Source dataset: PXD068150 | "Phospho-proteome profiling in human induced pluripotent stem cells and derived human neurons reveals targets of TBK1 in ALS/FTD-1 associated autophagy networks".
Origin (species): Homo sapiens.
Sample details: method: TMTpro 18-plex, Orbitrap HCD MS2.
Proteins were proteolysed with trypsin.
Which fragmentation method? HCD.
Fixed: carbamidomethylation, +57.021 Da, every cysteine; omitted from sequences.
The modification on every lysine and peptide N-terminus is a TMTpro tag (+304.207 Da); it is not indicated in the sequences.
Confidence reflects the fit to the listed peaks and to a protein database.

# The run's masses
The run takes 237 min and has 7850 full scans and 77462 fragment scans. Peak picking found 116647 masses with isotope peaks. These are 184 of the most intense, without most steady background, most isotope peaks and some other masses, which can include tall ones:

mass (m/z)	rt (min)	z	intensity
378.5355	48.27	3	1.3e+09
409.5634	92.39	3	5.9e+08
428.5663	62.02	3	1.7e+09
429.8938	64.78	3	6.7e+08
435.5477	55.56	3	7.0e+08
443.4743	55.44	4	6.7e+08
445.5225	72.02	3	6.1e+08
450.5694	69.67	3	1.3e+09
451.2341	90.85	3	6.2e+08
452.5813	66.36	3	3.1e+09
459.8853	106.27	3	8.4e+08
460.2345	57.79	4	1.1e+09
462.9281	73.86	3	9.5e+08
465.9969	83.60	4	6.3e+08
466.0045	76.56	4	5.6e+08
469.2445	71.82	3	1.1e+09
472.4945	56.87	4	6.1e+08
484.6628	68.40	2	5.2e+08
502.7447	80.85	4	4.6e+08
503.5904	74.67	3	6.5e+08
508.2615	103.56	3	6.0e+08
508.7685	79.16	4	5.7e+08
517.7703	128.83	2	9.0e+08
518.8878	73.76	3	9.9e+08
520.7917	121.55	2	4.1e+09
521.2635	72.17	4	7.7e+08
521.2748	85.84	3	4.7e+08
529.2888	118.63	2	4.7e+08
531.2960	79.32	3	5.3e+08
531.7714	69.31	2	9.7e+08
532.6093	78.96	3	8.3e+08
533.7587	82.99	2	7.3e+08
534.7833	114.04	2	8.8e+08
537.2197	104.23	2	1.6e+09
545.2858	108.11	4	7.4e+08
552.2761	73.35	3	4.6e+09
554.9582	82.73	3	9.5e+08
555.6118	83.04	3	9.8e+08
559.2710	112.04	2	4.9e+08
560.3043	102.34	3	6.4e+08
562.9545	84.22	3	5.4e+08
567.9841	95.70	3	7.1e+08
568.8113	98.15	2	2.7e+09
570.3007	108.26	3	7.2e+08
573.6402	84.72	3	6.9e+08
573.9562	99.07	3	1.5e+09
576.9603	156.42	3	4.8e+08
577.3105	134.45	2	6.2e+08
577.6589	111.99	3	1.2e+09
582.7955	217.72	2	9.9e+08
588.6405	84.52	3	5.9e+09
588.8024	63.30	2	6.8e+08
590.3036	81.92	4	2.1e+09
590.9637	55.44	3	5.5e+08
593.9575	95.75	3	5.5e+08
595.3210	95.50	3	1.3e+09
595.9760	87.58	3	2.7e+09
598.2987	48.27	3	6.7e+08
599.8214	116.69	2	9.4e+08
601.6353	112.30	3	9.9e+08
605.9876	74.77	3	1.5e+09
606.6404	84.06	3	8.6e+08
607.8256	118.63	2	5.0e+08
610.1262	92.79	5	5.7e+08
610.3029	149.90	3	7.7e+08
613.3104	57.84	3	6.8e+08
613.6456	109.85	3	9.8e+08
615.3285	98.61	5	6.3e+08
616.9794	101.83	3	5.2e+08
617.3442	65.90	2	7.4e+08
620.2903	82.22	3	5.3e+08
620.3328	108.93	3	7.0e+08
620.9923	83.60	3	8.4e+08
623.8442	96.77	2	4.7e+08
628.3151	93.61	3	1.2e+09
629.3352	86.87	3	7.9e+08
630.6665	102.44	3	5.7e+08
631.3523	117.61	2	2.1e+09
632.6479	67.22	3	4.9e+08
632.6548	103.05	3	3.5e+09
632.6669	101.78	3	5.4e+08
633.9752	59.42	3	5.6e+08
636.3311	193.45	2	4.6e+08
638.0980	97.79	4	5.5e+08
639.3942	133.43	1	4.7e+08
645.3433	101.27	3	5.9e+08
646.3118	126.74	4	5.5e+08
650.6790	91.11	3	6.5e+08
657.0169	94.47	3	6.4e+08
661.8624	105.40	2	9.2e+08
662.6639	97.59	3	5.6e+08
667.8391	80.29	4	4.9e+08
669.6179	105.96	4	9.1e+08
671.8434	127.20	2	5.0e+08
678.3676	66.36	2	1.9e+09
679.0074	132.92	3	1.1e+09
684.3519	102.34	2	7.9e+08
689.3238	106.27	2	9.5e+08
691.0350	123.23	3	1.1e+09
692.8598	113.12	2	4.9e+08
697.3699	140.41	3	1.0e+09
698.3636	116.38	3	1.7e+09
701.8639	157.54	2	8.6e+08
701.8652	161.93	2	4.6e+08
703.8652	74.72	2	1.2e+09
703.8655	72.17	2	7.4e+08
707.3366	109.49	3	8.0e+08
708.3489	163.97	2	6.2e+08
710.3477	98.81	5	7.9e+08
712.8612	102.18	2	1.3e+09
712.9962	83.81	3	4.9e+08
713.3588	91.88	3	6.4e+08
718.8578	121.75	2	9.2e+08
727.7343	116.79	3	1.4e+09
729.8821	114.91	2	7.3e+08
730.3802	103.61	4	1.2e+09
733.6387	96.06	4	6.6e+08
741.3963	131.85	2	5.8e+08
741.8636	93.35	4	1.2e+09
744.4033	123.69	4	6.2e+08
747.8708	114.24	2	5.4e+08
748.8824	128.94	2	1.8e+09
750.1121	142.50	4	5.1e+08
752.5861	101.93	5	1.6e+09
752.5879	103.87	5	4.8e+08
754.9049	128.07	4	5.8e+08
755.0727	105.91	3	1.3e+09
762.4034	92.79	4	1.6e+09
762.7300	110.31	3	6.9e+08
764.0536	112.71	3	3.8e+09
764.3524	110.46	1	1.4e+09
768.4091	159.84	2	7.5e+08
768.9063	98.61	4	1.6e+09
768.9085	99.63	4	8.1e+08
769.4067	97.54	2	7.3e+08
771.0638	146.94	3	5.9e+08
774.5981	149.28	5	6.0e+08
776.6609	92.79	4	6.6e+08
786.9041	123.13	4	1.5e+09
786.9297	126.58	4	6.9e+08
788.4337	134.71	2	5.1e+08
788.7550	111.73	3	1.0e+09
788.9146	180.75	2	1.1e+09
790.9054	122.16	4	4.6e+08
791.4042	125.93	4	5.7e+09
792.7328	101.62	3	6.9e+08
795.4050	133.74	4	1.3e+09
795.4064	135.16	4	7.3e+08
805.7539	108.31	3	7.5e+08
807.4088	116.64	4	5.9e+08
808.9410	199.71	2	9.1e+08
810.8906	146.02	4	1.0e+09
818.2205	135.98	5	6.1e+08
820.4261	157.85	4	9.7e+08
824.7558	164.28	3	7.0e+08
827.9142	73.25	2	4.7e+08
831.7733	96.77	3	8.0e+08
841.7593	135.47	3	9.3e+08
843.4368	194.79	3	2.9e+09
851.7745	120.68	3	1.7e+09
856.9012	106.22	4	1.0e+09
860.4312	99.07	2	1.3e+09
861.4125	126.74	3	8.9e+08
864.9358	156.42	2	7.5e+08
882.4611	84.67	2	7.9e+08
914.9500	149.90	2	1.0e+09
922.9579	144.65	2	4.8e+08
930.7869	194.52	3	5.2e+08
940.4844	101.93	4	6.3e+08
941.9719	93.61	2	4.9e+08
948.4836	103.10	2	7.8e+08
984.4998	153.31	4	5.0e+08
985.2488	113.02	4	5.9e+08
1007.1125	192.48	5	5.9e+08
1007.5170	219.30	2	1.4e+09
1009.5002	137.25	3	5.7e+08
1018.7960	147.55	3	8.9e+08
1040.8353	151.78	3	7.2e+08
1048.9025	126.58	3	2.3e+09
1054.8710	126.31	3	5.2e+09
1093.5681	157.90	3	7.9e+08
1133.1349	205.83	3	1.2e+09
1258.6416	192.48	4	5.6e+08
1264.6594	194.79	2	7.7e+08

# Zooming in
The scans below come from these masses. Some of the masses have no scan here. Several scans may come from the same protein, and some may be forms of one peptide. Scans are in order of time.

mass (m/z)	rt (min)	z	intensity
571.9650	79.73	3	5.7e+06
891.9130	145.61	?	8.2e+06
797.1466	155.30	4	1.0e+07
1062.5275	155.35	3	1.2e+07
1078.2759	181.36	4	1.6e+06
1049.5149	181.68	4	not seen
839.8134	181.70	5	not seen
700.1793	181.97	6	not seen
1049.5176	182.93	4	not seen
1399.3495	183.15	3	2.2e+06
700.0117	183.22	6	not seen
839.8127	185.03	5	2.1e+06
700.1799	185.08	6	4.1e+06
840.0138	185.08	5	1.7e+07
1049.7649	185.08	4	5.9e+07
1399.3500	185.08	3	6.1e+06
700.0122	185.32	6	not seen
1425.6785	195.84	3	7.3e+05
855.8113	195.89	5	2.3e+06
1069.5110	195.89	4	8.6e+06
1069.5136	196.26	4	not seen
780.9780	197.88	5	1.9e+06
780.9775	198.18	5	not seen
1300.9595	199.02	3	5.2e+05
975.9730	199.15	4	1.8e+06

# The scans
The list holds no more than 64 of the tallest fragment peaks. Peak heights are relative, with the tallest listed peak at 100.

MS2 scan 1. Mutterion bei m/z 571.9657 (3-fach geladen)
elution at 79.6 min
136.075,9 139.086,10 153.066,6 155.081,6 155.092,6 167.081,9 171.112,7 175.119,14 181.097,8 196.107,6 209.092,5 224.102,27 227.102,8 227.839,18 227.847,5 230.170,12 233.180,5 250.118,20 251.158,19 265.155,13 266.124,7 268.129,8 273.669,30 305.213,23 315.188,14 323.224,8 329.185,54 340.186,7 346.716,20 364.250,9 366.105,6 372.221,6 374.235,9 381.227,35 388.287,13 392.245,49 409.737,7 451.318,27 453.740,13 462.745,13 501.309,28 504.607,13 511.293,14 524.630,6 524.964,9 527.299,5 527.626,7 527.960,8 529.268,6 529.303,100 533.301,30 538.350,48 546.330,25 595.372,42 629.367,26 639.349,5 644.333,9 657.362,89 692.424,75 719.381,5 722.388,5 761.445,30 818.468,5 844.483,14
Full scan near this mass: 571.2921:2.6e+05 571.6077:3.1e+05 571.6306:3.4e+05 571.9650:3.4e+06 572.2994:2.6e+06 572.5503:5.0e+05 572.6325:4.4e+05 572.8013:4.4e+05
Candidates: {"SHQPTS[+79.9663]PGSK": "high, 98%"}
From: Sal-like protein 4 (SALL4, Q9UJQ4)
Assigned peaks:
451.318  y1
538.350  y2
595.372  y3
692.424  y4
346.716  y4^2
529.268  y7^2
392.245  b1
529.303  b2
265.155  b2^2
657.362  b3
329.185  b3^2
761.445  y5-H3PO4
381.227  y5-H3PO4^2
511.293  b2-H2O
639.349  b3-H2O
462.745  b6-H3PO4^2
364.250  a1
501.309  a2
629.367  a3
155.081  int. PG
266.124  int. HQ
366.105  int. PTS[+79.9663]
305.213  intact tag

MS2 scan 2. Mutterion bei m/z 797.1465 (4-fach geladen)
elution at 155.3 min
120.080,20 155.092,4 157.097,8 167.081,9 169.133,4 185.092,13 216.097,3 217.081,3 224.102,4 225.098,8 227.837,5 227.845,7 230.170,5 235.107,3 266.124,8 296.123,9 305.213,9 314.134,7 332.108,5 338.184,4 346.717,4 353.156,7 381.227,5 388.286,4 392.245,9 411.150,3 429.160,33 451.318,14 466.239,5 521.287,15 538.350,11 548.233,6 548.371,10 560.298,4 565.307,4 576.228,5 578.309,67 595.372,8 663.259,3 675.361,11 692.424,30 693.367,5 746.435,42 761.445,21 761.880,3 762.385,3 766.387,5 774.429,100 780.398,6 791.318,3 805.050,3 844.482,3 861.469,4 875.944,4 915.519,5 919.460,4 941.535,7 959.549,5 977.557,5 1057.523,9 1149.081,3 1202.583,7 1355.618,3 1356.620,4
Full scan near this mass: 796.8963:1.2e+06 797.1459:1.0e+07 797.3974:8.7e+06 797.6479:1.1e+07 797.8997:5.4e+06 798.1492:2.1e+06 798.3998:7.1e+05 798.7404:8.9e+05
Relative to scan 1, the neutral mass is about 1471.68 Da heavier. Recurring here: that scan's b1, y1, y2, y3, y4 and y4^2.
Candidates: {"SEGPVPSEDFSGAVLSHQPTS[+79.9663]PGSK": "high, 99%"}
From: Sal-like protein 4 (SALL4, Q9UJQ4)
Assigned peaks:
451.318  y1
538.350  y2
595.372  y3
692.424  y4
346.717  y4^2
1057.523  y7
761.880  y11^2
392.245  b1
521.287  b2
578.309  b3
675.361  b4
774.429  b5
1202.583  b9
761.445  y5-H3PO4
381.227  y5-H3PO4^2
959.549  y7-H3PO4
560.298  b3-H2O
746.435  a5
157.097  int. PS-CO
167.081  int. PS-H2O
185.092  int. PS
216.097  int. SGA
217.081  int. SE
225.098  int. SH
235.107  int. FS
266.124  int. HQ
296.123  int. PSE-H2O
314.134  int. PSE
332.108  int. SED
338.184  int. LSH
353.156  int. SHQ
429.160  int. PSED
466.239  int. LSHQ
576.228  int. PSEDF
663.259  int. PSEDFS
120.080  imm(F)
305.213  intact tag
762.385  y11^2 13C

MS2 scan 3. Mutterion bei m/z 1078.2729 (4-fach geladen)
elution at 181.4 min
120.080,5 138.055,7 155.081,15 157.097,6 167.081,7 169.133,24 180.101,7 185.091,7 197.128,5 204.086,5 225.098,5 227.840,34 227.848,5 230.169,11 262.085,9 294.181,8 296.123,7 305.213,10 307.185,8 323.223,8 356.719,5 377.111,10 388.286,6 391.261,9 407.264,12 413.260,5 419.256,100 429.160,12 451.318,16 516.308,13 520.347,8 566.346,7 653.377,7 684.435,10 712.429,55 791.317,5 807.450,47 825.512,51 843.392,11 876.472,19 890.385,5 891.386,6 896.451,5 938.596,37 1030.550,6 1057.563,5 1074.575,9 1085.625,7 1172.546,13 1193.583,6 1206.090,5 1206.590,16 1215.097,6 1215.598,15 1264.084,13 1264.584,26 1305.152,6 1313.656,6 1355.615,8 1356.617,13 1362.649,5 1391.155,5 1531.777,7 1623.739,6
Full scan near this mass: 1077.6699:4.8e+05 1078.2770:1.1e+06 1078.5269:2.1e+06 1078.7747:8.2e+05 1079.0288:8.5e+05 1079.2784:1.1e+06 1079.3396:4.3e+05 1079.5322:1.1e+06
Candidates: {"NPPVLIM[+15.9949]NDSEGPVPSEDFSGAVLSHQPTS[+79.9663]PGSKD": "fairly high, 90%"}
From: Sal-like protein 4 (SALL4, Q9UJQ4)
Assigned peaks:
566.346  y2
653.377  y3
807.450  y5
1172.546  y8
1264.084  y21^2
419.256  b1
516.308  b2
712.429  b4
825.512  b5
938.596  b6
1085.625  b7
876.472  y6-H3PO4
1074.575  y8-H3PO4
1215.097  y21-H3PO4^2
391.261  a1
684.435  a4
155.081  int. GP
157.097  int. PS-CO
167.081  int. PS-H2O
169.133  int. PV-CO
185.091  int. PS
197.128  int. PV
225.098  int. SH
262.085  int. M[+15.9949]N
294.181  int. PPV
377.111  int. M[+15.9949]ND
407.264  int. PPVL
429.160  int. PSED
520.347  int. PPVLI
120.080  imm(F)
305.213  intact tag
1215.598  y21-H3PO4^2 13C
1264.584  y21^2 13C

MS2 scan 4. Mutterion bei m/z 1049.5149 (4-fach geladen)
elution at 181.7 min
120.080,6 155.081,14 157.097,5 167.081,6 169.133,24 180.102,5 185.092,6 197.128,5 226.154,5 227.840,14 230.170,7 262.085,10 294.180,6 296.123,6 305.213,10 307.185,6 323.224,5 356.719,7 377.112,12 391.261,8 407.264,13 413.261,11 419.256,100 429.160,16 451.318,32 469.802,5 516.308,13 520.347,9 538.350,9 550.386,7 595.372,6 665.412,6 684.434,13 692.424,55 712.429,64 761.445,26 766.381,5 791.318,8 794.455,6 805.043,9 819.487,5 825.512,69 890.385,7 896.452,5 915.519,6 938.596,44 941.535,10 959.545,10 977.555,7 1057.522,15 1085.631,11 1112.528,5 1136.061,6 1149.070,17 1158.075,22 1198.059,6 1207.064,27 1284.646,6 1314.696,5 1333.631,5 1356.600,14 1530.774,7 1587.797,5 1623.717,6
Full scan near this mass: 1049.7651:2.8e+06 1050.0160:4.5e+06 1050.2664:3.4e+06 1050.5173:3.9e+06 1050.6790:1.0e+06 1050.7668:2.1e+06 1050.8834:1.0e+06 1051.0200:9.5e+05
Compared with scan 3, the neutral mass is about 115.03 Da lighter. Shared peaks include that scan's b1, b2, b4, b5, b6 and b7. Moved by the same mass: that scan's y2 to 451.318 (y1 here), y3 to 538.350 (y2 here), y5 to 692.424 (y4 here), y8 to 1057.522 (y7 here).
Candidates: {"NPPVLIM[+15.9949]NDSEGPVPSEDFSGAVLSHQPTS[+79.9663]PGSK": "fairly high, 85%"}
From: Sal-like protein 4 (SALL4, Q9UJQ4)
Assigned peaks:
451.318  y1
538.350  y2
595.372  y3
692.424  y4
1057.522  y7
419.256  b1
516.308  b2
712.429  b4
825.512  b5
938.596  b6
1085.631  b7
1314.696  b9
1530.774  b11
1587.797  b12
761.445  y5-H3PO4
959.545  y7-H3PO4
1198.059  y20-NH3^2
391.261  a1
684.434  a4
155.081  int. GP
157.097  int. PS-CO
167.081  int. PS-H2O
169.133  int. PV-CO
185.092  int. PS
197.128  int. PV
262.085  int. M[+15.9949]N
294.180  int. PPV
377.112  int. M[+15.9949]ND
407.264  int. PPVL
429.160  int. PSED
520.347  int. PPVLI
120.080  imm(F)
305.213  intact tag

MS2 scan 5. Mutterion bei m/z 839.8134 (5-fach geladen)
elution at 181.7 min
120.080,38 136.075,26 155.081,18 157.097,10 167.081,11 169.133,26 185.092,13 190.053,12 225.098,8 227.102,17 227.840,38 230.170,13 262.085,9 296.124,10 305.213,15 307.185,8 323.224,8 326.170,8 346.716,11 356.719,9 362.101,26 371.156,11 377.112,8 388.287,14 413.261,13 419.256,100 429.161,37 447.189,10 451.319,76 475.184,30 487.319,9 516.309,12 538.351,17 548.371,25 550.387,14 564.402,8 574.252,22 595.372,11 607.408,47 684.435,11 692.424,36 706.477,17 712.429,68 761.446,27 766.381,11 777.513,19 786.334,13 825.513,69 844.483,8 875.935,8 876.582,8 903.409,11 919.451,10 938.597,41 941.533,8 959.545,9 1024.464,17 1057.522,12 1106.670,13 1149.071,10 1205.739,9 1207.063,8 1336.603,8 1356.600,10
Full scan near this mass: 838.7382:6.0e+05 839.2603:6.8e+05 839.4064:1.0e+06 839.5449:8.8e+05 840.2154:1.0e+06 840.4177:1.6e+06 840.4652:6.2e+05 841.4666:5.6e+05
The same neutral mass as scan 4, in a different charge state and at about the same time. The peaks in common include that scan's b4, b5, b6, y1, y2, y3, y4 and y7.
Candidates: {"NPPVLIM[+15.9949]NDSEGPVPSEDFSGAVLSHQPTS[+79.9663]PGSK": "fairly high, 85%"}
From: Sal-like protein 4 (SALL4, Q9UJQ4)
Assigned peaks:
451.319  y1
538.351  y2
595.372  y3
692.424  y4
346.716  y4^2
1057.522  y7
419.256  b1
516.309  b2
712.429  b4
825.513  b5
938.597  b6
761.446  y5-H3PO4
959.545  y7-H3PO4
684.435  a4
155.081  int. GP
157.097  int. PS-CO
167.081  int. PS-H2O
185.092  int. PS
225.098  int. SH
262.085  int. M[+15.9949]N
371.156  int. SEGP
377.112  int. M[+15.9949]ND
429.161  int. PSED
120.080  imm(F)
305.213  intact tag

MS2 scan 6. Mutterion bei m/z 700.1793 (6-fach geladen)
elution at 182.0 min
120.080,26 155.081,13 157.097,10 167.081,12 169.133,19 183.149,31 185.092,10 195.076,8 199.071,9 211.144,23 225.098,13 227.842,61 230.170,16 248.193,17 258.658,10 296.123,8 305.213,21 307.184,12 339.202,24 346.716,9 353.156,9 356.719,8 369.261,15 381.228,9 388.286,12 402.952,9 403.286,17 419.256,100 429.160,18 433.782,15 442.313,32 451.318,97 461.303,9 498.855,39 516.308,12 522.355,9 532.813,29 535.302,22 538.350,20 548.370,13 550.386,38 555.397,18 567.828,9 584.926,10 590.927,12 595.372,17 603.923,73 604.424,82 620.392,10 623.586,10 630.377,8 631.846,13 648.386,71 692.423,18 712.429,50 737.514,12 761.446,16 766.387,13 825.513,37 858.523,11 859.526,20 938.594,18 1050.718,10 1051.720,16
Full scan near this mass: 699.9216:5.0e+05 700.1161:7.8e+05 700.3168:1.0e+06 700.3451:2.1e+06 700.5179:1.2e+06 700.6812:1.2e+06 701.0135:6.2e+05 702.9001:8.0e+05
Candidates: {"NPPVLIM[+15.9949]NDSEGPVPSEDFSGAVLSHQPTS[+79.9663]PGSK via the M+1 peak": "medium, 80%"}
From: Sal-like protein 4 (SALL4, Q9UJQ4), if the peptide is right
Assigned peaks:
451.318  y1
538.350  y2
595.372  y3
692.423  y4
346.716  y4^2
419.256  b1
516.308  b2
712.429  b4
825.513  b5
938.594  b6
761.446  y5-H3PO4
381.228  y5-H3PO4^2
353.156  int. SHQ
429.160  int. PSED
120.080  imm(F)
305.213  intact tag

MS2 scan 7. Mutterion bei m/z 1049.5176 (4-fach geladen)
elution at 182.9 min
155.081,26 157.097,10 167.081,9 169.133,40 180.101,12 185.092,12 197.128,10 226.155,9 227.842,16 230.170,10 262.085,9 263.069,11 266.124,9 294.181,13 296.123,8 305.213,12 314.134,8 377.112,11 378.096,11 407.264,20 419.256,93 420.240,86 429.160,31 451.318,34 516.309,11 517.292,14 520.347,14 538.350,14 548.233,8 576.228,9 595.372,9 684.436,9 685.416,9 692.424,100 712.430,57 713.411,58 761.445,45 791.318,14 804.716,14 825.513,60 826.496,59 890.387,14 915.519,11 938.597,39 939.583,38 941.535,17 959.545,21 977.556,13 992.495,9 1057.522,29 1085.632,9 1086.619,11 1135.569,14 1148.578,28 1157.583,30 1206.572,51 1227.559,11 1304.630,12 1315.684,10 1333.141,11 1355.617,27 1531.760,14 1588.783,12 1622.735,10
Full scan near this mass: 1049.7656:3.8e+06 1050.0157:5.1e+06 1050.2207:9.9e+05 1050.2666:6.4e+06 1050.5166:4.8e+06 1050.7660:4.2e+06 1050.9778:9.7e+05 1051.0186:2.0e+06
The same neutral mass as scan 5, at another charge. Recurring here: scan 5's b4, b5, b6, y1, y2, y3, y4 and y7.
Candidates: {"NPPVLIM[+15.9949]NDSEGPVPSEDFSGAVLSHQPTS[+79.9663]PGSK": "fairly high, 85%"}
From: Sal-like protein 4 (SALL4, Q9UJQ4)
Assigned peaks:
451.318  y1
538.350  y2
595.372  y3
692.424  y4
1057.522  y7
992.495  y16^2
1206.572  y20^2
804.716  y20^3
1304.630  y22^2
1333.141  y23^2
419.256  b1
516.309  b2
712.430  b4
825.513  b5
938.597  b6
1085.632  b7
761.445  y5-H3PO4
959.545  y7-H3PO4
1157.583  y20-H3PO4^2
684.436  a4
155.081  int. GP
157.097  int. PS-CO
167.081  int. PS-H2O
169.133  int. PV-CO
185.092  int. PS
197.128  int. PV
262.085  int. M[+15.9949]N
266.124  int. HQ
294.181  int. PPV
296.123  int. PSE-H2O
314.134  int. PSE
377.112  int. M[+15.9949]ND
407.264  int. PPVL
429.160  int. PSED
520.347  int. PPVLI
576.228  int. PSEDF
305.213  intact tag

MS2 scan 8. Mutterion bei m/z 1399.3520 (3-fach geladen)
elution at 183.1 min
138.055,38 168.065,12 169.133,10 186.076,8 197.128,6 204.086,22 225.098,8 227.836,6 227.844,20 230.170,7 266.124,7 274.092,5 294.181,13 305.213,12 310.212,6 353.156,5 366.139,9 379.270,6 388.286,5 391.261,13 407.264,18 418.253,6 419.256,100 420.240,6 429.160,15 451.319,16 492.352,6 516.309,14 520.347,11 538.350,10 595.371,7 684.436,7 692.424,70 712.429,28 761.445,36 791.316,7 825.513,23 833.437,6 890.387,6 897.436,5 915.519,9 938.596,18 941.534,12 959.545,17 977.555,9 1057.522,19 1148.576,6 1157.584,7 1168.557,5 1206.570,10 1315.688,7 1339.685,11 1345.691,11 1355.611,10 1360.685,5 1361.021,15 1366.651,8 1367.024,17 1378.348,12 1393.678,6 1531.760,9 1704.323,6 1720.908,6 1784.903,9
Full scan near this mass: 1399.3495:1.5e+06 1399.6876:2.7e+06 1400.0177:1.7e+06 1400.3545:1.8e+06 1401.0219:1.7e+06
Against scan 7, this peptide measures about 0.99 Da heavier. Shared peaks include that scan's b5, b6, y1, y2, y3, y4, y7 and y20^2.
Candidates: {"NPPVLIM[+15.9949]N[+0.9840]DSEGPVPSEDFSGAVLSHQPT[+79.9663]SPGSK": "medium, 75%", "NPPVLIM[+15.9949]NDSEGPVPSEDFSGAVLSHQPTS[+79.9663]PGSK via the M+1 peak": "very low, 15%"}
From: Sal-like protein 4 (SALL4, Q9UJQ4)
Assigned peaks for the first candidate:
451.319  y1
538.350  y2
595.371  y3
692.424  y4
1057.522  y7
1206.570  y20^2
419.256  b1
516.309  b2
712.429  b4
825.513  b5
938.596  b6
1315.688  b9
1531.760  b11
1784.903  b14
761.445  y5-H2O
959.545  y7-H3PO4
1168.557  y8-NH3
1157.584  y20-H3PO4^2
1720.908  b14-CH4SO
391.261  a1
684.436  a4
1393.678  precursor-NH3^3
169.133  int. PV-CO
197.128  int. PV
225.098  int. SH
266.124  int. HQ
294.181  int. PPV
310.212  int. PVL
353.156  int. SHQ
407.264  int. PPVL
429.160  int. PSED
520.347  int. PPVLI
305.213  intact tag

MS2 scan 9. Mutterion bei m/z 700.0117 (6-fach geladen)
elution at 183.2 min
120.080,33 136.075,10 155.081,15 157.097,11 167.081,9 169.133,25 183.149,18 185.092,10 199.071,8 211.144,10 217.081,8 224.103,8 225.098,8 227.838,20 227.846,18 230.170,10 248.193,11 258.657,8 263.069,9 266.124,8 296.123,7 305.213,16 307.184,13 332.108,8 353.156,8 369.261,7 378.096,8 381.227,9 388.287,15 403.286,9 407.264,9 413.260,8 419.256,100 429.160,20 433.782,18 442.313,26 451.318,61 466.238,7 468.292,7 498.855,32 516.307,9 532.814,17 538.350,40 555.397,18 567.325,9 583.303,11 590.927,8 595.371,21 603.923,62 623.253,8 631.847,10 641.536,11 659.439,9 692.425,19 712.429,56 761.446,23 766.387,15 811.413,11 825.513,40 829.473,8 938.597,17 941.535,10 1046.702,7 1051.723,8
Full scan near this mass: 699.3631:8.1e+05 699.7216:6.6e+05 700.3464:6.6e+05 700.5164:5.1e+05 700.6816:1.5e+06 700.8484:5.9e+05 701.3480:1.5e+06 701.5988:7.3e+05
Same neutral mass as scan 4, at another charge, but 2 min later. Recurring here: that scan's b2, b4, b5, b6, y1, y2, y3 and y4.
Candidates: {"NPPVLIM[+15.9949]NDSEGPVPSEDFSGAVLSHQPTS[+79.9663]PGSK": "fairly high, 85%"}
From: Sal-like protein 4 (SALL4, Q9UJQ4)
Assigned peaks:
451.318  y1
538.350  y2
595.371  y3
692.425  y4
811.413  y12^2
419.256  b1
516.307  b2
712.429  b4
825.513  b5
938.597  b6
761.446  y5-H3PO4
381.227  y5-H3PO4^2
155.081  int. GP
157.097  int. PS-CO
167.081  int. PS-H2O
185.092  int. PS
199.071  int. SE-H2O
217.081  int. SE
225.098  int. SH
266.124  int. HQ
332.108  int. DSE
353.156  int. SHQ
407.264  int. PPVL
429.160  int. PSED
466.238  int. LSHQ
120.080  imm(F)
305.213  intact tag

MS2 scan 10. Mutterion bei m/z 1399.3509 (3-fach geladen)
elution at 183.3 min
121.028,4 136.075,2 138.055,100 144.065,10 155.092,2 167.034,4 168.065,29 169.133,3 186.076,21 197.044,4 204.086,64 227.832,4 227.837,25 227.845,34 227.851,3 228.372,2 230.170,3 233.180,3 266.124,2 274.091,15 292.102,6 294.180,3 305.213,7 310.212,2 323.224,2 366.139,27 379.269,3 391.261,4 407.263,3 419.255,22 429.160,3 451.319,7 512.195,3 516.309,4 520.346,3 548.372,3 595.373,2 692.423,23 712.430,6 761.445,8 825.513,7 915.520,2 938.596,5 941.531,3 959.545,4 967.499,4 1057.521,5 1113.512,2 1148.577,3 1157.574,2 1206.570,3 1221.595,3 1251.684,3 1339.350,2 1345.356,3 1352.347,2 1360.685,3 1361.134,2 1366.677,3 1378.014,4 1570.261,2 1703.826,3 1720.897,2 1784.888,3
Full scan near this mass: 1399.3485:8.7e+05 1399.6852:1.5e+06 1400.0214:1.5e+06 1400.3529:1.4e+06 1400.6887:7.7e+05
Candidates: {"NPPVLIM[+15.9949]NDSEGPVPSEDFSGAVLSHQPTS[+79.9663]PGSK via the M+1 peak": "low, 55%", "NPPVLIM[+15.9949]N[+0.9840]DSEGPVPSEDFSGAVLSHQPT[+79.9663]SPGSK": "very low, 35%"}
From: Sal-like protein 4 (SALL4, Q9UJQ4)
Assigned peaks for the first candidate:
451.319  y1
595.373  y3
692.423  y4
1057.521  y7
1206.570  y20^2
419.255  b1
516.309  b2
712.430  b4
825.513  b5
938.596  b6
761.445  y5-H3PO4
959.545  y7-H3PO4
1157.574  y20-H3PO4^2
391.261  a1
305.213  intact tag

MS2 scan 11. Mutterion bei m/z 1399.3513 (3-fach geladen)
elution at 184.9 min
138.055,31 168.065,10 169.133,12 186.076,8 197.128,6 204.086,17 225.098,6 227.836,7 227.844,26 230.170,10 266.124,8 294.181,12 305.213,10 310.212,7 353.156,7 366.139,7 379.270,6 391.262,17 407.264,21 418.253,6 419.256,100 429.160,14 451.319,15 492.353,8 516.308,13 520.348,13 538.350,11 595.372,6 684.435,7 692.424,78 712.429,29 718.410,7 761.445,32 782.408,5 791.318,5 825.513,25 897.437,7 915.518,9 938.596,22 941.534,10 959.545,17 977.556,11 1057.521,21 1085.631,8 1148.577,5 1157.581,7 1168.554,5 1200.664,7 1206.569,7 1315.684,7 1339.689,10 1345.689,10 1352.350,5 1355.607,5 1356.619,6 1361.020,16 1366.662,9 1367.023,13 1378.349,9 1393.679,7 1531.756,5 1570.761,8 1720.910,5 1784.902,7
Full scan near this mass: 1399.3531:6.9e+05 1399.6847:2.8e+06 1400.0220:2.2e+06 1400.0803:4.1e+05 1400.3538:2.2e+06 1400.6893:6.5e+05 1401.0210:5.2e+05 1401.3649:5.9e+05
Relative to scan 7, the neutral mass is about 0.99 Da heavier. Shared peaks include that scan's b6, b7, y1, y2, y3, y4, y7 and y20^2.
Candidates: {"NPPVLIM[+15.9949]N[+0.9840]DSEGPVPSEDFSGAVLSHQPTS[+79.9663]PGSK": "fairly high, 90%"}
From: Sal-like protein 4 (SALL4, Q9UJQ4)
Assigned peaks:
451.319  y1
538.350  y2
595.372  y3
692.424  y4
1057.521  y7
1206.569  y20^2
419.256  b1
516.308  b2
712.429  b4
825.513  b5
938.596  b6
1085.631  b7
1200.664  b8
1315.684  b9
1531.756  b11
1784.902  b14
761.445  y5-H3PO4
959.545  y7-H3PO4
1168.554  y8-NH3
1157.581  y20-H3PO4^2
1570.761  b12-H2O
1720.910  b14-CH4SO
391.262  a1
684.435  a4
1393.679  precursor-NH3^3
169.133  int. PV-CO
197.128  int. PV
225.098  int. SH
266.124  int. HQ
294.181  int. PPV
310.212  int. PVL
353.156  int. SHQ
407.264  int. PPVL
429.160  int. PSED
520.348  int. PPVLI
305.213  intact tag

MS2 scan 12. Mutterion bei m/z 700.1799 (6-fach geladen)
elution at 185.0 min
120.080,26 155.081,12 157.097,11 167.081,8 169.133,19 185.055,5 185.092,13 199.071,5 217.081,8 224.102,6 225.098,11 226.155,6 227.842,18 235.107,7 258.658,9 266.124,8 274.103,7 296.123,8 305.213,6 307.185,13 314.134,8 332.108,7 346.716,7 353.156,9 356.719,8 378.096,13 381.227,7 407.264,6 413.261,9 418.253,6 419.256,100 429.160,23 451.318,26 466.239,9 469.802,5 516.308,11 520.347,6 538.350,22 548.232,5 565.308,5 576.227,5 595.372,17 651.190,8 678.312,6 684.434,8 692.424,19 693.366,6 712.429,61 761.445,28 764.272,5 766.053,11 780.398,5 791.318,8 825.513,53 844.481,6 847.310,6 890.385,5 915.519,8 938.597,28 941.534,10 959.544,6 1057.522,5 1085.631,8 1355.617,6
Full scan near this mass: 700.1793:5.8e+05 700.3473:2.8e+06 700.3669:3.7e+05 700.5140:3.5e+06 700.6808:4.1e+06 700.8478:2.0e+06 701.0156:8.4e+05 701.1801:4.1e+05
Candidates: {"NPPVLIM[+15.9949]NDSEGPVPSEDFSGAVLSHQPTS[+79.9663]PGSK via the M+1 peak": "fairly high, 90%"}
From: Sal-like protein 4 (SALL4, Q9UJQ4)
Assigned peaks:
451.318  y1
538.350  y2
595.372  y3
692.424  y4
346.716  y4^2
1057.522  y7
419.256  b1
516.308  b2
712.429  b4
825.513  b5
938.597  b6
1085.631  b7
761.445  y5-H3PO4
381.227  y5-H3PO4^2
959.544  y7-H3PO4
684.434  a4
155.081  int. GP
157.097  int. PS-CO
167.081  int. PS-H2O
185.092  int. PS
199.071  int. SE-H2O
217.081  int. SE
225.098  int. SH
235.107  int. FS
266.124  int. HQ
274.103  int. SEG
296.123  int. PSE-H2O
314.134  int. PSE
332.108  int. DSE
353.156  int. SHQ
407.264  int. PPVL
429.160  int. PSED
466.239  int. LSHQ
520.347  int. PPVLI
576.227  int. PSEDF
120.080  imm(F)
305.213  intact tag

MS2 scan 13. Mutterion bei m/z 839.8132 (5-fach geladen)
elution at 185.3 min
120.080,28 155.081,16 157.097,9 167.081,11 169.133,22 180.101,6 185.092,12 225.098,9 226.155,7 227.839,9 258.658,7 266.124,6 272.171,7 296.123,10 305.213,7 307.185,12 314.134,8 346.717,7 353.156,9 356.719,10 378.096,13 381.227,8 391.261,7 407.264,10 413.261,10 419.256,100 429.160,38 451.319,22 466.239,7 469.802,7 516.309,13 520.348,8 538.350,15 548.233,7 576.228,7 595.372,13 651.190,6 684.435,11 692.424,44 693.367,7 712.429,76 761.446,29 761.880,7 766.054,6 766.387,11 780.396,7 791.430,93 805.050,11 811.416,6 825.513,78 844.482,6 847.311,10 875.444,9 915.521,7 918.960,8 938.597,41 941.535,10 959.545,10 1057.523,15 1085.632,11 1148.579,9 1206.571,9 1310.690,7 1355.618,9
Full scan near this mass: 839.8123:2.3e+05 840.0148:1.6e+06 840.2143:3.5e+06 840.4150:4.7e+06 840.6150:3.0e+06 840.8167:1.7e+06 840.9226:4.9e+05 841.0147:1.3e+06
Same neutral mass as scan 4, at another charge, but 4 min later. Shared peaks include that scan's b5, b6, b7, y1, y2, y3, y4 and y7.
Candidates: {"NPPVLIM[+15.9949]NDSEGPVPSEDFSGAVLSHQPTS[+79.9663]PGSK": "high, 99%"}
From: Sal-like protein 4 (SALL4, Q9UJQ4)
Assigned peaks:
451.319  y1
538.350  y2
595.372  y3
692.424  y4
346.717  y4^2
1057.523  y7
761.880  y11^2
811.416  y12^2
875.444  y14^2
918.960  y15^2
1206.571  y20^2
419.256  b1
516.309  b2
712.429  b4
825.513  b5
938.597  b6
1085.632  b7
761.446  y5-H3PO4
381.227  y5-H3PO4^2
959.545  y7-H3PO4
391.261  a1
684.435  a4
155.081  int. GP
157.097  int. PS-CO
167.081  int. PS-H2O
185.092  int. PS
225.098  int. SH
266.124  int. HQ
296.123  int. PSE-H2O
314.134  int. PSE
353.156  int. SHQ
407.264  int. PPVL
429.160  int. PSED
466.239  int. LSHQ
520.348  int. PPVLI
576.228  int. PSEDF
120.080  imm(F)
305.213  intact tag

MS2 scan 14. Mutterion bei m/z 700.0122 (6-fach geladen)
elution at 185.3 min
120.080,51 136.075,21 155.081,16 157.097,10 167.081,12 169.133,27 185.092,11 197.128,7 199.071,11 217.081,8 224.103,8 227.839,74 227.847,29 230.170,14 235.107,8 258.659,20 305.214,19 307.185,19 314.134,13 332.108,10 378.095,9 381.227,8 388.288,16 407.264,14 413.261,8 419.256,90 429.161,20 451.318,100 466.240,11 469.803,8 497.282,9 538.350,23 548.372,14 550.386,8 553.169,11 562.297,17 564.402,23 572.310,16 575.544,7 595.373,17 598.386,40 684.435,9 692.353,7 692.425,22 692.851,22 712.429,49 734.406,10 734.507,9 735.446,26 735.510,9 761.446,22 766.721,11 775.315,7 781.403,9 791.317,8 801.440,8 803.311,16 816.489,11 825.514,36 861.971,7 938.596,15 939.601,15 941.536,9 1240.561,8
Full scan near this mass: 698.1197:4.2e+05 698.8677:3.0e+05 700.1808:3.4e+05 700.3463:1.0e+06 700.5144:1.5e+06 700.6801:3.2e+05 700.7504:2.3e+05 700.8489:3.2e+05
Same neutral mass as scan 13, in a different charge state and at about the same time. Recurring here: scan 13's b1, b4, b5, b6, y1, y2, y3 and y4.
Candidates: {"NPPVLIM[+15.9949]NDSEGPVPSEDFSGAVLSHQPTS[+79.9663]PGSK": "fairly high, 85%"}
From: Sal-like protein 4 (SALL4, Q9UJQ4)
Assigned peaks:
451.318  y1
538.350  y2
595.373  y3
692.425  y4
419.256  b1
712.429  b4
825.514  b5
938.596  b6
761.446  y5-H3PO4
381.227  y5-H3PO4^2
684.435  a4
314.134  int. PSE
332.108  int. DSE
407.264  int. PPVL
429.161  int. PSED
466.240  int. LSHQ
120.080  imm(F)
305.214  intact tag
939.601  b6 13C

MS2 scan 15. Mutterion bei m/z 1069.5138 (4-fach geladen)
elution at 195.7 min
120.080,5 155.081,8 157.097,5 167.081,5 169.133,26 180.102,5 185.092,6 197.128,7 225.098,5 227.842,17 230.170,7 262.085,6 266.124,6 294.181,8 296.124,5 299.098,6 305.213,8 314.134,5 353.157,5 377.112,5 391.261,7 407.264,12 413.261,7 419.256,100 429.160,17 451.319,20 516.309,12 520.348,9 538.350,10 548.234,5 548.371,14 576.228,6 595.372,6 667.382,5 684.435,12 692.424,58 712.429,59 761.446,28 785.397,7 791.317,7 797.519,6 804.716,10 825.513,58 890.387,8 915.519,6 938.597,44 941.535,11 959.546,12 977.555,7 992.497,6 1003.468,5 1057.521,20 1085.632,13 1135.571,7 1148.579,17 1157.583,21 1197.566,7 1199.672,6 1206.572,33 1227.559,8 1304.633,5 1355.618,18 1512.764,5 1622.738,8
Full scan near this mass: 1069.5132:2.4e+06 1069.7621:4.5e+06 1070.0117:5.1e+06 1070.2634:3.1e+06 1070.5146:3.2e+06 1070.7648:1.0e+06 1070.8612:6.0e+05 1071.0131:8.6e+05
Relative to scan 7, the neutral mass is about 79.98 Da heavier. The peaks in common include scan 7's y2, y3, y4, y7, y16^2, y20^2, y20^3 and y22^2.
Candidates: {"NPPVLIM[+15.9949]NDS[+79.9663]EGPVPSEDFSGAVLSHQPTS[+79.9663]PGSK": "fairly high, 95%"}
From: Sal-like protein 4 (SALL4, Q9UJQ4)
Assigned peaks:
451.319  y1
538.350  y2
595.372  y3
692.424  y4
1057.521  y7
992.497  y16^2
1206.572  y20^2
804.716  y20^3
1304.633  y22^2
419.256  b1
516.309  b2
712.429  b4
825.513  b5
938.597  b6
1085.632  b7
1199.672  b8
761.446  y5-H3PO4
959.546  y7-H3PO4
1157.583  y20-H3PO4^2
1197.566  y20-H2O^2
1512.764  b11-H3PO4
391.261  a1
684.435  a4
797.519  a5
155.081  int. GP
157.097  int. PS-CO
167.081  int. PS-H2O
169.133  int. PV-CO
185.092  int. PS
197.128  int. PV
225.098  int. SH
262.085  int. M[+15.9949]N
266.124  int. HQ
294.181  int. PPV
296.124  int. PSE-H2O
314.134  int. PSE
353.157  int. SHQ
377.112  int. M[+15.9949]ND
407.264  int. PPVL
429.160  int. PSED
520.348  int. PPVLI
576.228  int. PSEDF
667.382  int. PPVLIM[+15.9949]
120.080  imm(F)
305.213  intact tag

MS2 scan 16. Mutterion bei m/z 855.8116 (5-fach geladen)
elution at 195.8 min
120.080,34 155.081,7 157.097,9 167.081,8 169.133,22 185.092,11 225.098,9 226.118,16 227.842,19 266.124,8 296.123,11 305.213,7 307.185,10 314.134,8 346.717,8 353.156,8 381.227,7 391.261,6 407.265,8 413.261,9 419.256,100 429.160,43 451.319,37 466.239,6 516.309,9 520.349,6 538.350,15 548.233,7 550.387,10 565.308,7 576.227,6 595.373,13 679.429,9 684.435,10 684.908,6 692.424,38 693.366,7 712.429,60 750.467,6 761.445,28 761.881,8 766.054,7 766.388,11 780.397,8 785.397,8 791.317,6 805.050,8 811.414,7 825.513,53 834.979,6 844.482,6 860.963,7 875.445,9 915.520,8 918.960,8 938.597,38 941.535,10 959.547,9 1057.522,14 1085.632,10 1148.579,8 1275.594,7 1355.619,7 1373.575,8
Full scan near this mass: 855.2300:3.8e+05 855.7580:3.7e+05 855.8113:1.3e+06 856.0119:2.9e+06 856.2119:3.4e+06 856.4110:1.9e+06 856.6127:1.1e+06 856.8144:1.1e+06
The same neutral mass as scan 15, in a different charge state and at about the same time. Recurring here: that scan's b5, b6, b7, y1, y2, y3, y4 and y7.
Candidates: {"NPPVLIM[+15.9949]NDS[+79.9663]EGPVPSEDFSGAVLSHQPTS[+79.9663]PGSK": "medium, 75%", "NPPVLIM[+15.9949]NDSEGPVPS[+79.9663]EDFSGAVLSHQPTS[+79.9663]PGSK": "very low, 10%"}
From: Sal-like protein 4 (SALL4, Q9UJQ4)
Assigned peaks for the first candidate:
451.319  y1
538.350  y2
595.373  y3
692.424  y4
346.717  y4^2
1057.522  y7
761.881  y11^2
811.414  y12^2
875.445  y14^2
918.960  y15^2
419.256  b1
516.309  b2
712.429  b4
825.513  b5
938.597  b6
1085.632  b7
761.445  y5-H3PO4
381.227  y5-H3PO4^2
959.547  y7-H3PO4
391.261  a1
684.435  a4
155.081  int. GP
157.097  int. PS-CO
167.081  int. PS-H2O
185.092  int. PS
225.098  int. SH
226.118  int. QP
266.124  int. HQ
296.123  int. PSE-H2O
314.134  int. PSE
353.156  int. SHQ
407.265  int. PPVL
429.160  int. PSED
466.239  int. LSHQ
520.349  int. PPVLI
576.227  int. PSEDF
120.080  imm(F)
305.213  intact tag

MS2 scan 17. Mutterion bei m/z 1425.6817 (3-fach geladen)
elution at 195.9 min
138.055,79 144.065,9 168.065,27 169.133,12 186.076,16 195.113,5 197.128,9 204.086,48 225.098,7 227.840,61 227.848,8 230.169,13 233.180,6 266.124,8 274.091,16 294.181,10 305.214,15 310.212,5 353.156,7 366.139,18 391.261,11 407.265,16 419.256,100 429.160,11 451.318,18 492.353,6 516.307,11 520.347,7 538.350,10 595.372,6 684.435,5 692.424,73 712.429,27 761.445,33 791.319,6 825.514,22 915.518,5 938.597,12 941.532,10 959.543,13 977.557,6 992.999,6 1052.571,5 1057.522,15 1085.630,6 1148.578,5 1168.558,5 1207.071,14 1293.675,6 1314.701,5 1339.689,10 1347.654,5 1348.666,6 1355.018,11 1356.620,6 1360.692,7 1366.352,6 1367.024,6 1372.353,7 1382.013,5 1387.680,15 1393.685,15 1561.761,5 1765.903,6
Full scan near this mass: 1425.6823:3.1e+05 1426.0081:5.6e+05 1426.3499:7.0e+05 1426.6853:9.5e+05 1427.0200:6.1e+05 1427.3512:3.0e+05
The same neutral mass as scan 15, in a different charge state and at about the same time. Recurring here: scan 15's b5, b6, b7, y1, y2, y3, y4 and y7.
Candidates: {"NPPVLIM[+15.9949]NDS[+79.9663]EGPVPSEDFSGAVLSHQPTS[+79.9663]PGSK": "low, 55%", "NPPVLIM[+15.9949]NDSEGPVPSEDFSGAVLS[+79.9663]HQPTS[+79.9663]PGSK": "very low, 20%", "NPPVLIM[+15.9949]NDSEGPVPS[+79.9663]EDFSGAVLSHQPTS[+79.9663]PGSK": "very low, 5%", "NPPVLIM[+15.9949]NDSEGPVPSEDFS[+79.9663]GAVLSHQPTS[+79.9663]PGSK": "very low, 5%"}
From: Sal-like protein 4 (SALL4, Q9UJQ4)
Assigned peaks for the first candidate:
451.318  y1
538.350  y2
595.372  y3
692.424  y4
1057.522  y7
419.256  b1
516.307  b2
712.429  b4
825.514  b5
938.597  b6
1085.630  b7
1314.701  b9
761.445  y5-H3PO4
959.543  y7-H3PO4
1168.558  y8-NH3
1348.666  y24-H3PO4^2
1765.903  b14-H3PO4
391.261  a1
684.435  a4
169.133  int. PV-CO
195.113  int. PP
197.128  int. PV
225.098  int. SH
266.124  int. HQ
294.181  int. PPV
310.212  int. PVL
353.156  int. SHQ
407.265  int. PPVL
429.160  int. PSED
520.347  int. PPVLI
305.214  intact tag

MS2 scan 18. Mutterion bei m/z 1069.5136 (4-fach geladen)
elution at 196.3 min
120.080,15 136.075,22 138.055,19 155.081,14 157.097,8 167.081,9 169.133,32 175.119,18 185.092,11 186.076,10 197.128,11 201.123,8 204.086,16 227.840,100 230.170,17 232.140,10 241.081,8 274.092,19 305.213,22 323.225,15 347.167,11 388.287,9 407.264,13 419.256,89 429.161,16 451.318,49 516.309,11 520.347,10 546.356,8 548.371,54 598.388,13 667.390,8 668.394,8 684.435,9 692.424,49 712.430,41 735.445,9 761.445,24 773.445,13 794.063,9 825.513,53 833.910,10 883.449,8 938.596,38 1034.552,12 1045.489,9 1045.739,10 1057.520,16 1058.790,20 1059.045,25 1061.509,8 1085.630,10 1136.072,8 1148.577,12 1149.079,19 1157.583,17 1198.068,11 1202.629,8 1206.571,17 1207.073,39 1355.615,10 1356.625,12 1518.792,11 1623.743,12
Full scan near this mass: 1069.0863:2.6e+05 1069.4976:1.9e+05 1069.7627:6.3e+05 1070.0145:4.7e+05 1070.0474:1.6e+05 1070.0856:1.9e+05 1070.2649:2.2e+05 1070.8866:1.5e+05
Same precursor as scan 15. Shared peaks include scan 15's b4, b5, b6, b7, y1, y4, y7 and y20^2.
Candidates: {"NPPVLIM[+15.9949]NDS[+79.9663]EGPVPSEDFSGAVLSHQPTS[+79.9663]PGSK": "fairly high, 85%"}
From: Sal-like protein 4 (SALL4, Q9UJQ4)
Assigned peaks:
451.318  y1
692.424  y4
1057.520  y7
1206.571  y20^2
419.256  b1
516.309  b2
712.430  b4
825.513  b5
938.596  b6
1085.630  b7
761.445  y5-H3PO4
1157.583  y20-H3PO4^2
684.435  a4
407.264  int. PPVL
429.161  int. PSED
520.347  int. PPVLI
120.080  imm(F)
305.213  intact tag
1207.073  y20^2 13C

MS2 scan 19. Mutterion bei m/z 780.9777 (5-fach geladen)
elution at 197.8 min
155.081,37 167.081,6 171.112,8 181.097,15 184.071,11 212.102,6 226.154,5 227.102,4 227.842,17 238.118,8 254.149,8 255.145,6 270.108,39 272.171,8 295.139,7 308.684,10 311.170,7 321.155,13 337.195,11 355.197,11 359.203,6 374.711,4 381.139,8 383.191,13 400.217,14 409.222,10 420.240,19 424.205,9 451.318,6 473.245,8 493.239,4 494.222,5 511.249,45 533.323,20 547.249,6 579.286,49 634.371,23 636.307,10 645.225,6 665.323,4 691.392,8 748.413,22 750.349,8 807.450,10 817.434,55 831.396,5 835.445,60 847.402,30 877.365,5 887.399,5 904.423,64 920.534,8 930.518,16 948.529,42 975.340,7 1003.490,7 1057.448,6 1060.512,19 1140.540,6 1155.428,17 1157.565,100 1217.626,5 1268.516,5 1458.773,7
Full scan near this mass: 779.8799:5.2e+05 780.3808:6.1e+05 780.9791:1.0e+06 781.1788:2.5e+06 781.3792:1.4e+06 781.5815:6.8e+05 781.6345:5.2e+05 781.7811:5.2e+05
Candidates: {"DLTGGSLPGDLQPGPS[+79.9663]PESEGGPTLPGVGPNYNSPR": "medium, 75%", "DLTGGSLPGDLQPGPSPES[+79.9663]EGGPTLPGVGPNYNSPR": "very low, 20%"}
From: Sal-like protein 4 (SALL4, Q9UJQ4)
Assigned peaks for the first candidate:
272.171  y2
359.203  y3
473.245  y4
636.307  y5
750.349  y6
847.402  y7
424.205  y7^2
904.423  y8
1003.490  y9
1060.512  y10
1157.565  y11
579.286  y11^2
420.240  b1
533.323  b2
634.371  b3
691.392  b4
748.413  b5
835.445  b6
948.529  b7
1217.626  b10
1458.773  b12
255.145  y2-NH3
887.399  y8-NH3
1140.540  y11-NH3
817.434  b6-H2O
930.518  b7-H2O
807.450  a6
920.534  a7
155.081  int. PG
212.102  int. PN
227.102  int. PE
254.149  int. PGV
270.108  int. PGD
311.170  int. PGVG
355.197  int. GSLP
383.191  int. LPGD
511.249  int. PGDLQ
645.225  int. PGPS[+79.9663]PE

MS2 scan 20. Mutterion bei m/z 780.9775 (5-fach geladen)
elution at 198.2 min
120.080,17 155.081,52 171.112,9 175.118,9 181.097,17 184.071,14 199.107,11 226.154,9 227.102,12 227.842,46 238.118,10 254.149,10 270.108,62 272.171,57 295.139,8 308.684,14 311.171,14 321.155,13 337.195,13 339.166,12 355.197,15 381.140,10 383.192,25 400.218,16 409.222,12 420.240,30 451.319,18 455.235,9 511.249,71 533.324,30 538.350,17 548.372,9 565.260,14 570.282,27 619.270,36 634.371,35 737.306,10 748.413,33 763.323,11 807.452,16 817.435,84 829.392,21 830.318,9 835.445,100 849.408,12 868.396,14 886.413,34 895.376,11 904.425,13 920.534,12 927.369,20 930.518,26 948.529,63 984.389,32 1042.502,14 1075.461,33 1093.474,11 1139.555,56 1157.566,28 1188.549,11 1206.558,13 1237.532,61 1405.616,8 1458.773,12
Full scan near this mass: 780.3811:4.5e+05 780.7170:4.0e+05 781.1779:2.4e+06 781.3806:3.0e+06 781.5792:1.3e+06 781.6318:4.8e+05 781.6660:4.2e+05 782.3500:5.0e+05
Candidates: {"DLTGGSLPGDLQPGPSPESEGGPTLPGVGPNYNS[+79.9663]PR": "fairly high, 90%"}
From: Sal-like protein 4 (SALL4, Q9UJQ4)
Assigned peaks:
175.118  y1
272.171  y2
830.318  y6
927.369  y7
984.389  y8
1237.532  y11
619.270  y11^2
420.240  b1
533.324  b2
634.371  b3
748.413  b5
835.445  b6
948.529  b7
1458.773  b12
455.235  y4-H3PO4
829.392  y7-H3PO4
886.413  y8-H3PO4
1042.502  y10-H3PO4
1139.555  y11-H3PO4
570.282  y11-H3PO4^2
817.435  b6-H2O
930.518  b7-H2O
807.452  a6
920.534  a7
155.081  int. PG
171.112  int. PT-CO
181.097  int. PT-H2O
199.107  int. PT
227.102  int. PE
254.149  int. PGV
270.108  int. PGD
311.171  int. PGVG
339.166  int. PGPS
355.197  int. GSLP
383.192  int. LPGD
511.249  int. PGDLQ
565.260  int. PGPSPE

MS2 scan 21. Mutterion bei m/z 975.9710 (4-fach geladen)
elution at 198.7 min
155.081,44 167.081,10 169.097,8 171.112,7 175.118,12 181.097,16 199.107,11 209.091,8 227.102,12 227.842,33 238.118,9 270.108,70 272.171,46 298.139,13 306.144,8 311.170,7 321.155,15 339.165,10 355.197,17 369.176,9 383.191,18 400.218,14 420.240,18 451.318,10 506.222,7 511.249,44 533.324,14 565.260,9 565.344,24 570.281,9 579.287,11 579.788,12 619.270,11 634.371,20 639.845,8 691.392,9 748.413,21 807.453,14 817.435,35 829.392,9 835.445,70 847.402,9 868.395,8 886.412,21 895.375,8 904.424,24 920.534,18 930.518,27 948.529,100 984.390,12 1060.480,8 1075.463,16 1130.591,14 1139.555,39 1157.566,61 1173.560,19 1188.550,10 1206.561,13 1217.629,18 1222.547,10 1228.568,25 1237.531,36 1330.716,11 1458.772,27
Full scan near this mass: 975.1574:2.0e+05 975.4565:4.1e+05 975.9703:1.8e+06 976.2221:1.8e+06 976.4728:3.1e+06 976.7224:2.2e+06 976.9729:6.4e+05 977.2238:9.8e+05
Same neutral mass as scan 20, in a different charge state. The peaks in common include scan 20's b6, b7, b12, y1, y2, y8, y11 and y11^2.
Candidates: {"DLTGGSLPGDLQPGPSPESEGGPTLPGVGPNYNS[+79.9663]PR": "fairly high, 90%"}
From: Sal-like protein 4 (SALL4, Q9UJQ4)
Assigned peaks:
175.118  y1
272.171  y2
984.390  y8
1237.531  y11
619.270  y11^2
420.240  b1
533.324  b2
634.371  b3
691.392  b4
748.413  b5
835.445  b6
948.529  b7
1217.629  b10
1330.716  b11
1458.772  b12
829.392  y7-H3PO4
886.412  y8-H3PO4
1139.555  y11-H3PO4
570.281  y11-H3PO4^2
817.435  b6-H2O
930.518  b7-H2O
807.453  a6
920.534  a7
155.081  int. PG
171.112  int. PT-CO
181.097  int. PT-H2O
199.107  int. PT
209.091  int. PE-H2O
227.102  int. PE
270.108  int. PGD
311.170  int. PGVG
339.165  int. PGPS
355.197  int. GSLP
383.191  int. LPGD
511.249  int. PGDLQ
565.260  int. PGPSPE

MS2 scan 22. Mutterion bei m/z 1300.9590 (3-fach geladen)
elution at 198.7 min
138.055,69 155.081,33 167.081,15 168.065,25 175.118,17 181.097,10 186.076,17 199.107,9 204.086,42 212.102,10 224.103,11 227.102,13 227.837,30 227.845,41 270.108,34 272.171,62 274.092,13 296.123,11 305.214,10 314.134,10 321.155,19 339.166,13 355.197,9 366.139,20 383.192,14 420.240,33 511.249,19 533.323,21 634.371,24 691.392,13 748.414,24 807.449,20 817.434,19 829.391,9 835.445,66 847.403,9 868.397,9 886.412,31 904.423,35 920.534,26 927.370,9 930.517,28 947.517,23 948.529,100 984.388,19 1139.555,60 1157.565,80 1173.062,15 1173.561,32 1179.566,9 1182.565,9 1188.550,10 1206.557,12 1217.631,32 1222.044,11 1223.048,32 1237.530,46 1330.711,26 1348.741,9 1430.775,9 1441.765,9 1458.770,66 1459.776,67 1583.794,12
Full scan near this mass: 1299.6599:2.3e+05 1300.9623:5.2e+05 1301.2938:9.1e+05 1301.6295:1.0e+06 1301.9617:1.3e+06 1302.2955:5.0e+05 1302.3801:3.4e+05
Same neutral mass as scan 21, in a different charge state and at about the same time. The peaks in common include that scan's b7, b10, b11, b12, y1, y2, y8 and y11.
Candidates: {"DLTGGSLPGDLQPGPSPESEGGPTLPGVGPNYNS[+79.9663]PR": "fairly high, 90%"}
From: Sal-like protein 4 (SALL4, Q9UJQ4)
Assigned peaks:
175.118  y1
272.171  y2
927.370  y7
984.388  y8
1237.530  y11
1222.044  y24^2
420.240  b1
533.323  b2
634.371  b3
691.392  b4
748.414  b5
835.445  b6
948.529  b7
1217.631  b10
1330.711  b11
1458.770  b12
829.391  y7-H3PO4
886.412  y8-H3PO4
1139.555  y11-H3PO4
1173.062  y24-H3PO4^2
817.434  b6-H2O
930.517  b7-H2O
807.449  a6
920.534  a7
1430.775  a12
155.081  int. PG
181.097  int. PT-H2O
199.107  int. PT
212.102  int. PN
227.102  int. PE
270.108  int. PGD
296.123  int. SPE-H2O
314.134  int. SPE
339.166  int. PGPS
355.197  int. GSLP
383.192  int. LPGD
511.249  int. PGDLQ
305.214  intact tag
1173.561  y24-H3PO4^2 13C
1459.776  b12 13C

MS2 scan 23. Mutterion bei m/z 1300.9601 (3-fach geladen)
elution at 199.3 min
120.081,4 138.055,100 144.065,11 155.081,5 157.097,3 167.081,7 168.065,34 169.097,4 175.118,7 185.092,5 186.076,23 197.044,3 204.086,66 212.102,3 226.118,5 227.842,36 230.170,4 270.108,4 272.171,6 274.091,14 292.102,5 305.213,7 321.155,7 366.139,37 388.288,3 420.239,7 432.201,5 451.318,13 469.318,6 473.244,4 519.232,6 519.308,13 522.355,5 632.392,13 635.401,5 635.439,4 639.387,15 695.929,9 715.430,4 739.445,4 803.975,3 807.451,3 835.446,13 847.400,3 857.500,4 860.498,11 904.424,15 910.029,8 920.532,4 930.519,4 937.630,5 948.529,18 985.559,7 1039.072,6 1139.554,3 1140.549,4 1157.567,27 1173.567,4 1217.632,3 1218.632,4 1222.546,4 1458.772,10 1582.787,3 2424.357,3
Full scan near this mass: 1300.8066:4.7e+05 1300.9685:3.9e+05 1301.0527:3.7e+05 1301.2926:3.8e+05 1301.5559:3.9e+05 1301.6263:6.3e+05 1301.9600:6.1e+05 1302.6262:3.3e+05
The same precursor as scan 22. A modification may sit on another residue here, which would move the fragments between the two sites. Recurring here: scan 22's b1, b6, b7, b10, b12, y1 and y2.
Candidates: {"DLTGGSLPGDLQPGPS[+79.9663]PESEGGPTLPGVGPNYNSPR": "low, 60%", "DLTGGSLPGDLQPGPSPES[+79.9663]EGGPTLPGVGPNYNSPR": "very low, 20%", "DLTGGSLPGDLQPGPSPESEGGPT[+79.9663]LPGVGPNYNSPR": "very low, 10%"}
From: Sal-like protein 4 (SALL4, Q9UJQ4)
Assigned peaks for the first candidate:
175.118  y1
272.171  y2
473.244  y4
847.400  y7
904.424  y8
1157.567  y11
1582.787  y16
420.239  b1
835.446  b6
948.529  b7
1217.632  b10
1458.772  b12
1139.554  y11-H2O
1140.549  y11-NH3
930.519  b7-H2O
807.451  a6
920.532  a7
305.213  intact tag
1218.632  b10 13C

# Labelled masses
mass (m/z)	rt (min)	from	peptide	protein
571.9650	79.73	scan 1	SHQPTS[+79.9663]PGSK	SALL4
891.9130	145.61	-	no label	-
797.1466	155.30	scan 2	SEGPVPSEDFSGAVLSHQPTS[+79.9663]PGSK	SALL4
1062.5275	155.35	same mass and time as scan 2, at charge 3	SEGPVPSEDFSGAVLSHQPTS[+79.9663]PGSK	SALL4
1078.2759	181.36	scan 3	NPPVLIM[+15.9949]NDSEGPVPSEDFSGAVLSHQPTS[+79.9663]PGSKD	SALL4
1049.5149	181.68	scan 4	NPPVLIM[+15.9949]NDSEGPVPSEDFSGAVLSHQPTS[+79.9663]PGSK	SALL4
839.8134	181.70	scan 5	NPPVLIM[+15.9949]NDSEGPVPSEDFSGAVLSHQPTS[+79.9663]PGSK	SALL4
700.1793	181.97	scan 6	NPPVLIM[+15.9949]NDSEGPVPSEDFSGAVLSHQPTS[+79.9663]PGSK via the M+1 peak (uncertain)	SALL4, if the peptide is right
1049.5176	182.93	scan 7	NPPVLIM[+15.9949]NDSEGPVPSEDFSGAVLSHQPTS[+79.9663]PGSK	SALL4
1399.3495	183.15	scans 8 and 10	NPPVLIM[+15.9949]N[+0.9840]DSEGPVPSEDFSGAVLSHQPT[+79.9663]SPGSK (modification uncertain)	SALL4
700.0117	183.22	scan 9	NPPVLIM[+15.9949]NDSEGPVPSEDFSGAVLSHQPTS[+79.9663]PGSK	SALL4
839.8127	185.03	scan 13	NPPVLIM[+15.9949]NDSEGPVPSEDFSGAVLSHQPTS[+79.9663]PGSK	SALL4
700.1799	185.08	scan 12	NPPVLIM[+15.9949]NDSEGPVPSEDFSGAVLSHQPTS[+79.9663]PGSK via the M+1 peak	SALL4
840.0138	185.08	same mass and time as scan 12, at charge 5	NPPVLIM[+15.9949]NDSEGPVPSEDFSGAVLSHQPTS[+79.9663]PGSK via the M+1 peak	SALL4
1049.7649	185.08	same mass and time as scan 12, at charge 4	NPPVLIM[+15.9949]NDSEGPVPSEDFSGAVLSHQPTS[+79.9663]PGSK via the M+1 peak	SALL4
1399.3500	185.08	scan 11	NPPVLIM[+15.9949]N[+0.9840]DSEGPVPSEDFSGAVLSHQPTS[+79.9663]PGSK	SALL4
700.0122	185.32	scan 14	NPPVLIM[+15.9949]NDSEGPVPSEDFSGAVLSHQPTS[+79.9663]PGSK	SALL4
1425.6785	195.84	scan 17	NPPVLIM[+15.9949]NDS[+79.9663]EGPVPSEDFSGAVLSHQPTS[+79.9663]PGSK (site uncertain)	SALL4
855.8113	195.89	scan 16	NPPVLIM[+15.9949]NDS[+79.9663]EGPVPSEDFSGAVLSHQPTS[+79.9663]PGSK (site uncertain)	SALL4
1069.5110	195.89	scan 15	NPPVLIM[+15.9949]NDS[+79.9663]EGPVPSEDFSGAVLSHQPTS[+79.9663]PGSK	SALL4
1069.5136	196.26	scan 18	NPPVLIM[+15.9949]NDS[+79.9663]EGPVPSEDFSGAVLSHQPTS[+79.9663]PGSK	SALL4
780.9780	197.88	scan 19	DLTGGSLPGDLQPGPS[+79.9663]PESEGGPTLPGVGPNYNSPR (site uncertain)	SALL4
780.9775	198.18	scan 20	DLTGGSLPGDLQPGPSPESEGGPTLPGVGPNYNS[+79.9663]PR	SALL4
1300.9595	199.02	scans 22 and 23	DLTGGSLPGDLQPGPSPESEGGPTLPGVGPNYNS[+79.9663]PR	SALL4
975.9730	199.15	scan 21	DLTGGSLPGDLQPGPSPESEGGPTLPGVGPNYNS[+79.9663]PR	SALL4

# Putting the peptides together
- Scans 1, 2, 3, 4, 5, 7, 8, 9, 10, 11, 12, 13, 14, 15, 16, 17, 18, 19, 20, 21, 22 and 23: 5 peptides of Sal-like protein 4 (SALL4, Q9UJQ4). These scans cover residues 97-131 and 497-532 of its 1053 residues. Scan 6 may belong here too.